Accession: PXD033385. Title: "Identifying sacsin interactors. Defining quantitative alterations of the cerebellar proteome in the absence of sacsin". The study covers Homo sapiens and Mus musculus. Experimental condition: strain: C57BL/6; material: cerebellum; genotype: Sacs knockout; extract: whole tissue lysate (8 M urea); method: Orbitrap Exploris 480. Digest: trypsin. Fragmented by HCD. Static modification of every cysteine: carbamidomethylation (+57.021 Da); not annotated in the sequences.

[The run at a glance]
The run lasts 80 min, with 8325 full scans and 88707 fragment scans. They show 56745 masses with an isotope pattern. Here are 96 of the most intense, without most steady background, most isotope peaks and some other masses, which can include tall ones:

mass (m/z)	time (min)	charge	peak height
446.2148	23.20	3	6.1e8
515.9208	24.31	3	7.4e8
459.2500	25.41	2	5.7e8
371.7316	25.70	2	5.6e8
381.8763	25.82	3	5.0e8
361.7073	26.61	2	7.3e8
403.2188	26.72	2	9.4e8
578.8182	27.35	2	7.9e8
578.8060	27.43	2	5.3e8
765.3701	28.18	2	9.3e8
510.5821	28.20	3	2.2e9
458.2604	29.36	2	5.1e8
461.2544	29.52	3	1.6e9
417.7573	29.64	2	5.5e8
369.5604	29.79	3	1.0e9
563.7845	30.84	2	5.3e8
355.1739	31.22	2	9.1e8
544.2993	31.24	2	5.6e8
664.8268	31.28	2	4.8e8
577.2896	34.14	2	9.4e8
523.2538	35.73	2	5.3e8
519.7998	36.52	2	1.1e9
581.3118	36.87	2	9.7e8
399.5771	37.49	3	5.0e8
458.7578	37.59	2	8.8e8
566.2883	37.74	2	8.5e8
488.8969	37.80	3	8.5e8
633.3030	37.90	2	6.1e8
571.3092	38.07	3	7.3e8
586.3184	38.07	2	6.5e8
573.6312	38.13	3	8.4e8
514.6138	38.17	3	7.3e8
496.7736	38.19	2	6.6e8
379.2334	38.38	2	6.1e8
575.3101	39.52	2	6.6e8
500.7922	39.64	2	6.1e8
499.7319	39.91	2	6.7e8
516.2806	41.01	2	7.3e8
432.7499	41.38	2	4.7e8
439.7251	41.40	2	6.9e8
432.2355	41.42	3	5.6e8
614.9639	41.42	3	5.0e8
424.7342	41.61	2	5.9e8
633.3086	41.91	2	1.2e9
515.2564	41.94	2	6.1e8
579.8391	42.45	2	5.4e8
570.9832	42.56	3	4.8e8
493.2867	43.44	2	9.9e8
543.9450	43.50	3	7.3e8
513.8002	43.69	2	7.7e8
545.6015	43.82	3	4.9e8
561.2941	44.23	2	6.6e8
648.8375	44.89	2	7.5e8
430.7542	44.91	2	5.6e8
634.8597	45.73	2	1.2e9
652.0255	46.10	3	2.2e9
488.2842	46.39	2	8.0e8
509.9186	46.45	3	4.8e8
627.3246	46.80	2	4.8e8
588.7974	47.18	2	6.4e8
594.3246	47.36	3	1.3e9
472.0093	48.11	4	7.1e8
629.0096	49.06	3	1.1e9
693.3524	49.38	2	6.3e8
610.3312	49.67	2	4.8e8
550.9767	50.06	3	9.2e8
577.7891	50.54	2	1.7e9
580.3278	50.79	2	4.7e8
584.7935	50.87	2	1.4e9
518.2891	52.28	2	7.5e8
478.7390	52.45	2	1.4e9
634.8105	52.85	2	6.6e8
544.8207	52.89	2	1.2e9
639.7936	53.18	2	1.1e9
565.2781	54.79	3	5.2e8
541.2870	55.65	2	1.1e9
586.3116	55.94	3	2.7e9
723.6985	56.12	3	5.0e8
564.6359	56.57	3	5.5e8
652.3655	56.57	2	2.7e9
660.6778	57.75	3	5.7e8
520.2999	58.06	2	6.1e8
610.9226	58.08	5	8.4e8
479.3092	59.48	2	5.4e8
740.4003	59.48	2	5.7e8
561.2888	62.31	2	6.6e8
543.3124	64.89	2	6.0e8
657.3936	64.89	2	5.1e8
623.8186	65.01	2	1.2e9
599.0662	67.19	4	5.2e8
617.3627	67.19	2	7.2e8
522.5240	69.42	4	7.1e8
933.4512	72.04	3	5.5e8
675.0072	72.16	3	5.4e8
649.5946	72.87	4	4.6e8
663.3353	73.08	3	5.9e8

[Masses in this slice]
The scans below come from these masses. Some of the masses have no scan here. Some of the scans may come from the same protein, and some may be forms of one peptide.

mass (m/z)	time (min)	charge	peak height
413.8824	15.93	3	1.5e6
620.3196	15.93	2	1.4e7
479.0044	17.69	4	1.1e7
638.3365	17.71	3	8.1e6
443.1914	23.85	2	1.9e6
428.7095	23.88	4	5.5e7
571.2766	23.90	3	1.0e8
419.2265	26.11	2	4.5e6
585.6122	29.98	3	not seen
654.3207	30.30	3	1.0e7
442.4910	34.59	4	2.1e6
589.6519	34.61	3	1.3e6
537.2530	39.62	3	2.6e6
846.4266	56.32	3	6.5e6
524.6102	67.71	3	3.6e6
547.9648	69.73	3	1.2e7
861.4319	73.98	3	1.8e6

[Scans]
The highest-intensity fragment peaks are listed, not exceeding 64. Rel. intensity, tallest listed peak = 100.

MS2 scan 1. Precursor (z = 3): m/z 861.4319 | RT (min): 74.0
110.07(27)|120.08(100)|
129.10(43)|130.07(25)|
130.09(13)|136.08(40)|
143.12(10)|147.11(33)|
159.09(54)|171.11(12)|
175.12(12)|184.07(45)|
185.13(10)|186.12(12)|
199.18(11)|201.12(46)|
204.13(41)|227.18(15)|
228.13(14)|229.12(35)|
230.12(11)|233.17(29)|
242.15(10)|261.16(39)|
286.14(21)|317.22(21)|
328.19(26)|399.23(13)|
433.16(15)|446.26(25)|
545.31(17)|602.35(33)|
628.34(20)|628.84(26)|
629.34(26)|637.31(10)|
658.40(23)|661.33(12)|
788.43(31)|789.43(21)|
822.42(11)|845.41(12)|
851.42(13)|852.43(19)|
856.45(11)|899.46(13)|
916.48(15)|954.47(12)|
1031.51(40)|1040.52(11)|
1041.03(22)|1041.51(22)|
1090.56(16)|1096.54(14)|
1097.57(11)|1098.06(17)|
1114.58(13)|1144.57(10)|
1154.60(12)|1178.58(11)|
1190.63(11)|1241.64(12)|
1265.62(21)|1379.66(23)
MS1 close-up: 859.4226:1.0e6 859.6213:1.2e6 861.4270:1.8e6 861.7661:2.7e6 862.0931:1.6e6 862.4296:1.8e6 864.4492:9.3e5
Fragment ions: [(120.08, "F immonium"), (159.09, "W immonium"), (201.12, "int DI-CO"), (129.10, "y1-H2O"), (204.13, "y2"), (1031.51, "y9"), (261.16, "b2"), (229.12, "int DI"), (602.35, "y6"), (147.11, "y1"), (788.43, "y7"), (233.17, "a2"), (446.26, "y4"), (658.40, "b6"), (1379.66, "y12"), (1265.62, "y11"), (286.14, "int GVE"), (789.43, "b7"), (317.22, "y3"), (545.31, "b5"), (1090.56, "b9"), (433.16, "int MWD"), (916.48, "y8"), (228.13, "int VQ"), (399.23, "int GVEL"), (899.46, "y8-NH3"), (130.09, "y1-NH3"), (186.12, "y2-H2O"), (171.11, "int GI"), (1178.58, "y10"), (230.12, "int DI isotope"), (143.12, "int GI-CO")]
Matches:
1. IFVQGIMWDINSFDQWGVELGK | 0.99
Protein: Glucose-6-phosphate isomerase (Gpi, P06745)

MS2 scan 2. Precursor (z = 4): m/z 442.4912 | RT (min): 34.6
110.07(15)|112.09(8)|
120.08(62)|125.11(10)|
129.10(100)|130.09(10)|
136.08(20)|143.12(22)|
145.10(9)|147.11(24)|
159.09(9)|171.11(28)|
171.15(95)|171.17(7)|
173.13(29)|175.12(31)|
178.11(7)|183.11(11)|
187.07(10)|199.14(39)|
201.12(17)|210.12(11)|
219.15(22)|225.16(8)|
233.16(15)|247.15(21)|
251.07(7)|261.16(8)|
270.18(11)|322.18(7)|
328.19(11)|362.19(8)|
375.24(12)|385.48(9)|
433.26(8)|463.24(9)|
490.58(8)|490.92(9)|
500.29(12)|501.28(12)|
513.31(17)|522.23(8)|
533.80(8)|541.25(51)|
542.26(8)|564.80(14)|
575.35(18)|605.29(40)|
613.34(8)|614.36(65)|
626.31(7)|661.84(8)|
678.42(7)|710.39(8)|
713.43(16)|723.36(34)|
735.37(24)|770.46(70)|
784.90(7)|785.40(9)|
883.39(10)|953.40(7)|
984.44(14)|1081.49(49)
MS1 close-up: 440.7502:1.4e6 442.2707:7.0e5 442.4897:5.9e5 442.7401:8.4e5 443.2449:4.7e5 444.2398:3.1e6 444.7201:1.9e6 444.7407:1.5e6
Fragment ions: [(129.10, "y1-H2O"), (171.15, "a2"), (120.08, "F immonium"), (541.25, "y8 2+"), (1081.49, "y8"), (605.29, "y9 2+"), (199.14, "b2"), (723.36, "y5"), (735.37, "y11 2+"), (147.11, "y1"), (136.08, "Y immonium"), (233.16, "int FI-CO"), (984.44, "y7"), (883.39, "y6"), (130.09, "y1-NH3"), (463.24, "y3"), (490.92, "y11 3+ isotope"), (785.40, "y12 2+ isotope"), (261.16, "int FI"), (490.58, "y11 3+"), (362.19, "y5 2+"), (661.84, "y10 2+"), (112.09, "R-NH3 immonium"), (626.31, "y4"), (784.90, "y12 2+")]
Matches:
1. VVVFIKPTCPYCRK | 0.99
Protein: Glutaredoxin-1 (Glrx, Q9QUH0)

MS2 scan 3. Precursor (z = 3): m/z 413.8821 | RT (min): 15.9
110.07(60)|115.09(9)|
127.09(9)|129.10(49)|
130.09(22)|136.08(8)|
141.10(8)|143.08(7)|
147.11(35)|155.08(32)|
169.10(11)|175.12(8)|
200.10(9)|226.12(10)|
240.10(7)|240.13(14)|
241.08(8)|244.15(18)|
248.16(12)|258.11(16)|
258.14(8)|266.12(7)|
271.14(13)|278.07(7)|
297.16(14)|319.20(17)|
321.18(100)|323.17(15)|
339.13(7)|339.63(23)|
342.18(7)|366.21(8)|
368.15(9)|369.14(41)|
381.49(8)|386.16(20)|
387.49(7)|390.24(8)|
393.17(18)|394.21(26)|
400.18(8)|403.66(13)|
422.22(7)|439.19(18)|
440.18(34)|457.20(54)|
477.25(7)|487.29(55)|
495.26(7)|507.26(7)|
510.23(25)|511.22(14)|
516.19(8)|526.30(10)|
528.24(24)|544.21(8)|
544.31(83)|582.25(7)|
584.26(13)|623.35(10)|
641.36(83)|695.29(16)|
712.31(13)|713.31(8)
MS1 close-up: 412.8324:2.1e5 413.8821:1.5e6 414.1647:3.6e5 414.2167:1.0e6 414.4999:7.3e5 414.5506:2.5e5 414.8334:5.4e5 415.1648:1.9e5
Fragment ions: [(321.18, "y7 2+"), (544.31, "y6"), (641.36, "y7"), (487.29, "y5"), (457.20, "b4"), (129.10, "y1-H2O"), (369.14, "b3-NH3"), (147.11, "y1"), (440.18, "b4-NH3"), (155.08, "int PG"), (394.21, "int PGPAA"), (510.23, "b5-H2O"), (528.24, "b5"), (130.09, "y1-NH3"), (386.16, "b3"), (439.19, "b4-H2O"), (244.15, "y5 2+"), (319.20, "y3"), (258.11, "b2"), (323.17, "int APGP"), (240.13, "int AAP"), (511.22, "b5-NH3"), (297.16, "int AAPG"), (271.14, "int QAA"), (248.16, "y2"), (169.10, "int AP"), (526.30, "y6-H2O"), (226.12, "int APG"), (623.35, "y7-H2O"), (368.15, "b3-H2O"), (200.10, "int QA"), (115.09, "int AA-CO"), (127.09, "int PG-CO"), (400.18, "int EQAA"), (390.24, "y4"), (241.08, "b2-NH3"), (141.10, "int AP-CO"), (240.10, "b2-H2O"), (143.08, "int AA"), (582.25, "b6-NH3")]
Matches:
1. QEQAAAPGPAATK | 0.99
Protein: Cell cycle exit and neuronal differentiation protein 1 (Cend1, Q9JKC6)

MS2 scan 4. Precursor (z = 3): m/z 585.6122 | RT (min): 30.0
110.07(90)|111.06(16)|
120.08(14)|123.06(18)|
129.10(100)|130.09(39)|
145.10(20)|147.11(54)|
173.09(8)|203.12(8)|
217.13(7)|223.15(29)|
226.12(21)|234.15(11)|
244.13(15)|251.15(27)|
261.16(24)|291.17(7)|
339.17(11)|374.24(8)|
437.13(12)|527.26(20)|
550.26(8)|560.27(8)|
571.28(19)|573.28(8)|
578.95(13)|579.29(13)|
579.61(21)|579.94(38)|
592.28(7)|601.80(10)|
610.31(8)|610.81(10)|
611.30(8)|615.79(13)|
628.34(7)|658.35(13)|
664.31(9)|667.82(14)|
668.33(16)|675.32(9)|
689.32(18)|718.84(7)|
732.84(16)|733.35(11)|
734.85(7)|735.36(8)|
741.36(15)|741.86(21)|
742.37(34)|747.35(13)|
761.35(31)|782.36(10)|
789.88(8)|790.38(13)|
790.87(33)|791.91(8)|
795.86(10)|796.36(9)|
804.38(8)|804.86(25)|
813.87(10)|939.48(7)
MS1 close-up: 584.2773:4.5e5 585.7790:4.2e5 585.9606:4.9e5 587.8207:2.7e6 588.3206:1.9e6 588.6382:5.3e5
Fragment ions: [(129.10, "y1-H2O"), (147.11, "y1"), (130.09, "y1-NH3"), (579.94, "parent-NH3 3+"), (761.35, "b14 2+"), (804.86, "b15 2+"), (579.61, "parent-H2O 3+"), (689.32, "b12 2+"), (732.84, "b13 2+"), (120.08, "F immonium"), (615.79, "b11 2+"), (234.15, "y2"), (795.86, "b15-H2O 2+"), (796.36, "b15-NH3 2+"), (804.38, "y15-NH3 2+"), (550.26, "b10 2+"), (291.17, "y3"), (592.28, "y11 2+")]
Matches:
1. [+43.0058]-SRGVEAARDNMFSGSK | 0.70
Protein: Glucose-6-phosphate isomerase (Gpi, P06745), if the peptide is right

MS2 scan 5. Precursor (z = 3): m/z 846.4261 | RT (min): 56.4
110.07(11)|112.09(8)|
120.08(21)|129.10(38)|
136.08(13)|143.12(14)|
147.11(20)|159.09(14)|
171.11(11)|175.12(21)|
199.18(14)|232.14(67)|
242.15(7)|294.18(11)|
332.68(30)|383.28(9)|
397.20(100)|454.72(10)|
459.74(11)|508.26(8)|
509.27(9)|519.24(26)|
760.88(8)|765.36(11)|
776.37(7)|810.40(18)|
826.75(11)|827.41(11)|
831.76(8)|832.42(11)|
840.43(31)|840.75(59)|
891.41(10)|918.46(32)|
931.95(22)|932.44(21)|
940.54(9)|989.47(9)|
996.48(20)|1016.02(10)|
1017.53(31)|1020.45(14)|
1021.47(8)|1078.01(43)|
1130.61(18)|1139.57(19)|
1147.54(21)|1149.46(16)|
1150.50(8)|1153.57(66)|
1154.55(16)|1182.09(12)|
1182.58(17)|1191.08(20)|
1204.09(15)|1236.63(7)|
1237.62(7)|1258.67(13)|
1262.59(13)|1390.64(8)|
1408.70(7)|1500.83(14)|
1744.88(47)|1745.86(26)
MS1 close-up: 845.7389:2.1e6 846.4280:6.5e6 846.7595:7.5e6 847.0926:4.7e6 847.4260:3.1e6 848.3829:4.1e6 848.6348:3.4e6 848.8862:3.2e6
Fragment ions: [(397.20, "y6 2+"), (232.14, "y2"), (1153.57, "b18 2+"), (840.75, "parent-NH3 3+"), (1744.88, "b14"), (1078.01, "y17 2+"), (918.46, "b7"), (1017.53, "b8"), (840.43, "parent-H2O 3+"), (332.68, "y5 2+"), (519.24, "y8 2+"), (931.95, "y15 2+"), (120.08, "F immonium"), (1147.54, "y18-NH3 2+"), (175.12, "y1"), (996.48, "y16 2+"), (1130.61, "b9"), (810.40, "y13 2+"), (1149.46, "y9-NH3"), (1204.09, "y19-NH3 2+"), (1020.45, "y8-NH3"), (1500.83, "b12"), (199.18, "a2"), (1262.59, "y10-NH3"), (136.08, "Y immonium"), (1258.67, "b10"), (1182.09, "b19 2+"), (459.74, "b7 2+"), (454.72, "y7 2+"), (891.41, "y7-NH3"), (383.28, "b3"), (509.27, "b8 2+"), (1390.64, "y11-NH3"), (760.88, "y12 2+"), (508.26, "y4"), (112.09, "R-NH3 immonium"), (242.15, "int LQ"), (776.37, "y6-NH3")]
Matches:
1. ILRYENEVLQLEEDERFEGR | 0.99
Protein: Sodium channel regulatory subunit beta-1 (Scn1b, P97952)

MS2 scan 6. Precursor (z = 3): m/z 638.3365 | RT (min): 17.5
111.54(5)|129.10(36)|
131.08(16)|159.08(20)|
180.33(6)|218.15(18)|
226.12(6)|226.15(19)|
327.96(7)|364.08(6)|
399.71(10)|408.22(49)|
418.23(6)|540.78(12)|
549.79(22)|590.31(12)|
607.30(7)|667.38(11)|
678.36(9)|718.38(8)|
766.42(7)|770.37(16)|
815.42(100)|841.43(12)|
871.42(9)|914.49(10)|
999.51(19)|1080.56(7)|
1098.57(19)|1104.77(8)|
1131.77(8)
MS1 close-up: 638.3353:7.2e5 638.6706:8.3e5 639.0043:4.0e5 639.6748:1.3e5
Fragment ions: [(815.42, "y8"), (408.22, "y8 2+"), (129.10, "y1-H2O"), (549.79, "b11 2+"), (159.08, "b2"), (999.51, "b10"), (226.15, "int PK"), (1098.57, "b11"), (218.15, "y2"), (131.08, "a2"), (770.37, "b8"), (540.78, "b11-H2O 2+"), (590.31, "y6"), (667.38, "int PKPDTK"), (399.71, "y8-NH3 2+"), (914.49, "y9"), (678.36, "y13 2+"), (871.42, "b9"), (718.38, "y7"), (1080.56, "b11-H2O"), (418.23, "y4"), (226.12, "int PQ")]
Matches:
1. SASSPKPDTKVPQATAEAK | 0.99
Protein: Cell cycle exit and neuronal differentiation protein 1 (Cend1, Q9JKC6)

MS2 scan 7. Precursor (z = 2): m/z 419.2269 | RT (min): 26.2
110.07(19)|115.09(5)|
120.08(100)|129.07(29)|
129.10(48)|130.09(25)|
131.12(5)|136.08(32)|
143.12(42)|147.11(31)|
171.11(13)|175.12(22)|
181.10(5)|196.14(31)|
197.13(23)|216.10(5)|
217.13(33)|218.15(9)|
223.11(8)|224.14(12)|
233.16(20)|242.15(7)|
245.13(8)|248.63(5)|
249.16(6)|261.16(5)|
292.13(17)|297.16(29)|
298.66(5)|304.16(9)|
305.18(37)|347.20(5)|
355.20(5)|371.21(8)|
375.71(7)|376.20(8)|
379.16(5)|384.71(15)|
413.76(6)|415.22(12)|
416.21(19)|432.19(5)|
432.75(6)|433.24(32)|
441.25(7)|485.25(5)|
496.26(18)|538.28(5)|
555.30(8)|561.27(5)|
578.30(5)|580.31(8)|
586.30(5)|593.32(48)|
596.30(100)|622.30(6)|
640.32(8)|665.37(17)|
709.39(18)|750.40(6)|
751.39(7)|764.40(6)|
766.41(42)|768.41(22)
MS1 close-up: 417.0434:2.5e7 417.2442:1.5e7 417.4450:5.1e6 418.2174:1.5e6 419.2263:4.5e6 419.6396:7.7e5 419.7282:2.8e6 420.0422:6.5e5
Fragment ions: [(596.30, "y5"), (129.10, "y1-H2O"), (305.18, "y3"), (433.24, "y4"), (136.08, "Y immonium"), (147.11, "y1"), (130.09, "y1-NH3"), (416.21, "y4-NH3"), (709.39, "y6"), (224.14, "b2-H2O"), (242.15, "b2"), (355.20, "y6 2+"), (578.30, "y5-H2O"), (298.66, "y5 2+"), (586.30, "b5-H2O")]
Matches:
1. QLYQASK | 0.99
Protein: Coiled-coil domain-containing protein 136 (CCDC136, Q96JN2, Homo sapiens)

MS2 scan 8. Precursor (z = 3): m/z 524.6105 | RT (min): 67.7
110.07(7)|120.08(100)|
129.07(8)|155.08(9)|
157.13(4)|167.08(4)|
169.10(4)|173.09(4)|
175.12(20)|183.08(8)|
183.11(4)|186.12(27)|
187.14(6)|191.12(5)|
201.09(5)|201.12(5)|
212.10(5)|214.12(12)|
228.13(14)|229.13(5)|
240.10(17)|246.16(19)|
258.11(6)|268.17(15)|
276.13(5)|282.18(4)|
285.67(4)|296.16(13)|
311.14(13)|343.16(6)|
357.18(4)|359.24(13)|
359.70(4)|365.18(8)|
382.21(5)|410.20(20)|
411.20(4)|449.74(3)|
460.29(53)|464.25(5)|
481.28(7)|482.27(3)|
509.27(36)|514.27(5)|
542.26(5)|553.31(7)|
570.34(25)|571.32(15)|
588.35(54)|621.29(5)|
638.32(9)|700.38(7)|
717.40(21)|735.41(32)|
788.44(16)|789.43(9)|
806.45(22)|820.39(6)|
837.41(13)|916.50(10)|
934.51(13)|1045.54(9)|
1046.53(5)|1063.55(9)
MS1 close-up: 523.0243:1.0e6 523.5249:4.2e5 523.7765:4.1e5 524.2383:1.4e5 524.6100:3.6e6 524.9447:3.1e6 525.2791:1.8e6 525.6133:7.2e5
Fragment ions: [(120.08, "F immonium"), (588.35, "y5"), (460.29, "y4"), (509.27, "b5"), (735.41, "y6"), (186.12, "int NV-CO"), (570.34, "y5-H2O"), (806.45, "y7"), (717.40, "y6-H2O"), (410.20, "b4"), (175.12, "y1"), (246.16, "y2"), (240.10, "int EQ-H2O"), (788.44, "y7-H2O"), (571.32, "y5-NH3"), (268.17, "a3"), (228.13, "int IN"), (837.41, "b8"), (934.51, "y8"), (359.24, "y3"), (296.16, "b3"), (214.12, "int NV"), (916.50, "y8-H2O"), (1063.55, "y9"), (638.32, "b6"), (155.08, "a2"), (789.43, "y7-NH3"), (1045.54, "y9-H2O"), (183.08, "b2"), (481.28, "a5"), (258.11, "int EQ"), (343.16, "int NVE"), (820.39, "b8-NH3"), (1046.53, "y9-NH3"), (382.21, "a4"), (621.29, "b6-NH3"), (276.13, "int FQ"), (229.13, "y2-NH3"), (357.18, "int VEQ"), (285.67, "y5-H2O 2+"), (359.70, "y6-NH3 2+")]
Matches:
1. [-18.0106]-EAINVEQAFQTIAR | 0.75
Protein: Ras-related protein Rab-7a (Rab7a, P51150), if the peptide is right

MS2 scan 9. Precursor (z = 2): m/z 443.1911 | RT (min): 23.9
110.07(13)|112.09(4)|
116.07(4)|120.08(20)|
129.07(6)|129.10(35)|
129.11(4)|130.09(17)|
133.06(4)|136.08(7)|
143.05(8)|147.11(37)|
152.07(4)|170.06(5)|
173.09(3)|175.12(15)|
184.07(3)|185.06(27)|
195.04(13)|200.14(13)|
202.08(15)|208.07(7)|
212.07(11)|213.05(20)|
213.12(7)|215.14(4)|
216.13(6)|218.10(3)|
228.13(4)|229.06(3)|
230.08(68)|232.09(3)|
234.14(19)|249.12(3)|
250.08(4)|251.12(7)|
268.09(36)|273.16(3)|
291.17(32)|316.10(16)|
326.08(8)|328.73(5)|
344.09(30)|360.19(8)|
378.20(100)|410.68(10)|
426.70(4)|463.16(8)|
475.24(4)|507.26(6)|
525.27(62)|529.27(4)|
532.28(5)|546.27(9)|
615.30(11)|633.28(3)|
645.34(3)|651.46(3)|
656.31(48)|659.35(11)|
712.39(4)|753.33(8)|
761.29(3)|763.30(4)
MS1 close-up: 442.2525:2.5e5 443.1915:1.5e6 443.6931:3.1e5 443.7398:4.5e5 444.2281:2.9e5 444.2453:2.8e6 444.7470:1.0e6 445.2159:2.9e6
Fragment ions: [(378.20, "y4"), (230.08, "b2"), (525.27, "y5"), (656.31, "y6"), (147.11, "y1"), (129.10, "y1-H2O"), (291.17, "y3"), (344.09, "b3-NH3"), (213.05, "b2-NH3"), (120.08, "F immonium"), (234.14, "y2"), (130.09, "y1-NH3"), (202.08, "a2"), (212.07, "b2-H2O"), (360.19, "y4-H2O"), (753.33, "y7-NH3"), (507.26, "y5-H2O"), (216.13, "y2-H2O"), (273.16, "y3-H2O"), (232.09, "int SGS")]
Matches:
1. DNMFSGSK | 0.99
Protein: Glucose-6-phosphate isomerase (Gpi, P06745)

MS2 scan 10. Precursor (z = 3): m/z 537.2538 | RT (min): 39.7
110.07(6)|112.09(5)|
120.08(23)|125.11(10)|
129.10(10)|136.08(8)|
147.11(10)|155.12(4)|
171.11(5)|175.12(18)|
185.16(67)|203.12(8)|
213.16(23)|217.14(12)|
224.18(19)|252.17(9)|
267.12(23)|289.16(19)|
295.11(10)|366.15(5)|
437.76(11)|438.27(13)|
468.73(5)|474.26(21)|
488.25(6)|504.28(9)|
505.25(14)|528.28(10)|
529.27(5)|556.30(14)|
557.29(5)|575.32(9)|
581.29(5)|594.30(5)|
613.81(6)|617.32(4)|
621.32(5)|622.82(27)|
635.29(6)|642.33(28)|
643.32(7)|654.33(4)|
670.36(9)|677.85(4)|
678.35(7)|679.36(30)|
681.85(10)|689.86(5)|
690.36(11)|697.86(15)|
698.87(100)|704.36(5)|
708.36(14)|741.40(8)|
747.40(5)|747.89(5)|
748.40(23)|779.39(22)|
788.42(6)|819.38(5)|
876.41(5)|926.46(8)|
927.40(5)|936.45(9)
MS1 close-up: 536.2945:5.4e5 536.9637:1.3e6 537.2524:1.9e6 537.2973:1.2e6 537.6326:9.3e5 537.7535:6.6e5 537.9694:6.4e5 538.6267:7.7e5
Fragment ions: [(175.12, "y1"), (504.28, "y4"), (670.36, "b6-CH4SO"), (575.32, "y5"), (488.25, "b4"), (635.29, "b5"), (112.09, "R-NH3 immonium"), (819.38, "y7"), (876.41, "y8"), (704.36, "y6")]
Matches:
1. KMDLM[+15.9949]VGDEASELR | 0.80
2. KM[+15.9949]DLMVGDEASELR | 0.10
Positional isomers that this scan does not fully resolve.
Protein: Isoform 2 of Actin-related protein 2 (ACTR2, P61160-2, Homo sapiens)

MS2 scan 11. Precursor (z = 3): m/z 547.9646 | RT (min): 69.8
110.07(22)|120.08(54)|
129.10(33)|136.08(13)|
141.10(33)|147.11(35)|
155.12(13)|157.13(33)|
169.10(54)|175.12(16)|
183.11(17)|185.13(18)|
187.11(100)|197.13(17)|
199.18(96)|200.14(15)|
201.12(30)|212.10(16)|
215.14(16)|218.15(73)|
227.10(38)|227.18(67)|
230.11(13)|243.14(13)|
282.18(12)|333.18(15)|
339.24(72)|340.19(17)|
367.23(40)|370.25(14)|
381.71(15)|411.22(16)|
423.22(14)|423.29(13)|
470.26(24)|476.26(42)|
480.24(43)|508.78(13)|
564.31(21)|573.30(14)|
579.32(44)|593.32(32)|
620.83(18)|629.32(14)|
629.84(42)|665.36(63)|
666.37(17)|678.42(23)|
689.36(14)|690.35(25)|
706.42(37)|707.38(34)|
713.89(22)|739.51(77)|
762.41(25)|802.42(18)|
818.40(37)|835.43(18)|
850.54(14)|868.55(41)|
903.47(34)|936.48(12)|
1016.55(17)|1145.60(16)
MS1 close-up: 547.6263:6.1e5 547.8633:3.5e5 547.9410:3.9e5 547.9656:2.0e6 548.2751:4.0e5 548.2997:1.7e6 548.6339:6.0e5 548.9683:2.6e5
Fragment ions: [(218.15, "y2"), (120.08, "F immonium"), (579.32, "y5"), (480.24, "y4"), (367.23, "b4-H2O"), (706.42, "b7"), (818.40, "y7-NH3"), (147.11, "y1"), (707.38, "y6"), (157.13, "a2"), (129.10, "y1-H2O"), (593.32, "b6"), (201.12, "y2-NH3"), (690.35, "y6-NH3"), (678.42, "a7"), (185.13, "b2"), (835.43, "y7"), (1145.60, "b11-NH3"), (333.18, "y3"), (200.14, "y2-H2O"), (629.32, "y11 2+"), (689.36, "y6-H2O"), (423.22, "int PE[-18.0106]LT"), (936.48, "y8")]
Matches:
1. ALTVPE[-18.0106]LTQQVFDAK | 0.50
2. ALT[-18.0106]VPELTQQVFDAK | 0.35
Positional isomers that this scan does not fully resolve.
Protein: Tubulin beta-5 chain (Tubb5, P99024)

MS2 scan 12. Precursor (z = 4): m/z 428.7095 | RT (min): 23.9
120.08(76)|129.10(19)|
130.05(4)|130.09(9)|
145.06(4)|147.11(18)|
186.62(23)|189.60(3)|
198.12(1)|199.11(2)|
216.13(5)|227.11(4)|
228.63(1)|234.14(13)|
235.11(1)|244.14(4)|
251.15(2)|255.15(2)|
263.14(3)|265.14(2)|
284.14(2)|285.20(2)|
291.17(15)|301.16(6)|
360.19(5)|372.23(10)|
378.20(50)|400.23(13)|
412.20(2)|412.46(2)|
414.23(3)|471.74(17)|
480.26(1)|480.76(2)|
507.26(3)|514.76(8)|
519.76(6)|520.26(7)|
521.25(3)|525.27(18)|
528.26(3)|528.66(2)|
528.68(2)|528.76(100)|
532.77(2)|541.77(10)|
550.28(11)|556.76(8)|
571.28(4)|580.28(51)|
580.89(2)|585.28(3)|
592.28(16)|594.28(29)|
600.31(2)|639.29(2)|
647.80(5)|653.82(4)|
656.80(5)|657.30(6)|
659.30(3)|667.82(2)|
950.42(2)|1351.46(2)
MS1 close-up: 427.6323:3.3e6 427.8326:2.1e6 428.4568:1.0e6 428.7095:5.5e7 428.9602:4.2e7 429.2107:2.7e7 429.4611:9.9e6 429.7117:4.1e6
Compared with scan 9, the neutral mass is about 826.44 Da heavier. Shared peaks include scan 9's y1, y2, y3, y4 and y5.
Fragment ions: [(528.76, "b10 2+"), (120.08, "F immonium"), (378.20, "y4"), (594.28, "b11 2+"), (129.10, "y1-H2O"), (525.27, "y5"), (147.11, "y1"), (471.74, "b9 2+"), (592.28, "y11 2+"), (291.17, "y3"), (400.23, "b4"), (234.14, "y2"), (372.23, "a4"), (130.09, "y1-NH3"), (556.76, "y10 2+"), (520.26, "b10-H2O 2+ isotope"), (301.16, "b3"), (519.76, "b10-H2O 2+"), (657.30, "y12 2+ isotope"), (216.13, "y2-H2O"), (360.19, "y4-H2O"), (647.80, "y12-H2O 2+"), (656.80, "y12 2+"), (227.11, "b2-NH3"), (244.14, "b2"), (145.06, "int SG"), (571.28, "parent 3+"), (189.60, "y4 2+"), (659.30, "b12-NH3 2+"), (585.28, "b11-H2O 2+"), (521.25, "y9 2+"), (507.26, "y5-H2O"), (263.14, "y5 2+"), (414.23, "b8 2+"), (667.82, "b12 2+"), (284.14, "b3-NH3"), (265.14, "b5 2+"), (600.31, "b6"), (235.11, "int FS")]
Matches:
1. SRGVEAARDNMFSGSK | 0.99
Protein: Glucose-6-phosphate isomerase (Gpi, P06745)

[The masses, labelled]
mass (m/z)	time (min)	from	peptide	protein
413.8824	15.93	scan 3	QEQAAAPGPAATK	Cend1
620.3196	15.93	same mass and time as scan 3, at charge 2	QEQAAAPGPAATK	Cend1
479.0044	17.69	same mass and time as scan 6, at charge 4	SASSPKPDTKVPQATAEAK	Cend1
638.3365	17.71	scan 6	SASSPKPDTKVPQATAEAK	Cend1
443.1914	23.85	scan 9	DNMFSGSK	Gpi
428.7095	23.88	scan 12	SRGVEAARDNMFSGSK	Gpi
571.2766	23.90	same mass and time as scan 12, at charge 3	SRGVEAARDNMFSGSK	Gpi
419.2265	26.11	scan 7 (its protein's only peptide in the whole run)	QLYQASK	CCDC136 (rests on one peptide)
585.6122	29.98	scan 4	[+43.0058]-SRGVEAARDNMFSGSK (uncertain)	Gpi, if the peptide is right
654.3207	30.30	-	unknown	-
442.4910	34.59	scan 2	VVVFIKPTCPYCRK	Glrx
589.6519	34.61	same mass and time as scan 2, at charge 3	VVVFIKPTCPYCRK	Glrx
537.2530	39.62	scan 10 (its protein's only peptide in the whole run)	KMDLM[+15.9949]VGDEASELR (site uncertain)	ACTR2 (rests on one peptide)
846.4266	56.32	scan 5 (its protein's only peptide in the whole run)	ILRYENEVLQLEEDERFEGR	Scn1b (rests on one peptide)
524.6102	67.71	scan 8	[-18.0106]-EAINVEQAFQTIAR (uncertain)	Rab7a, if the peptide is right
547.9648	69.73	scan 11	ALTVPE[-18.0106]LTQQVFDAK (site uncertain)	Tubb5
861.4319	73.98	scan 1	IFVQGIMWDINSFDQWGVELGK	Gpi

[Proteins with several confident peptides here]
- Scans 1, 9 and 12: 3 peptides of Glucose-6-phosphate isomerase (Gpi, P06745). These scans cover residues 74-89 and 498-519 of its 558 residues. Scan 4 may belong here too.
- Scans 3 and 6: 2 peptides of Cell cycle exit and neuronal differentiation protein 1 (Cend1, Q9JKC6). These scans cover residues 7-25 and 49-61 of its 149 residues.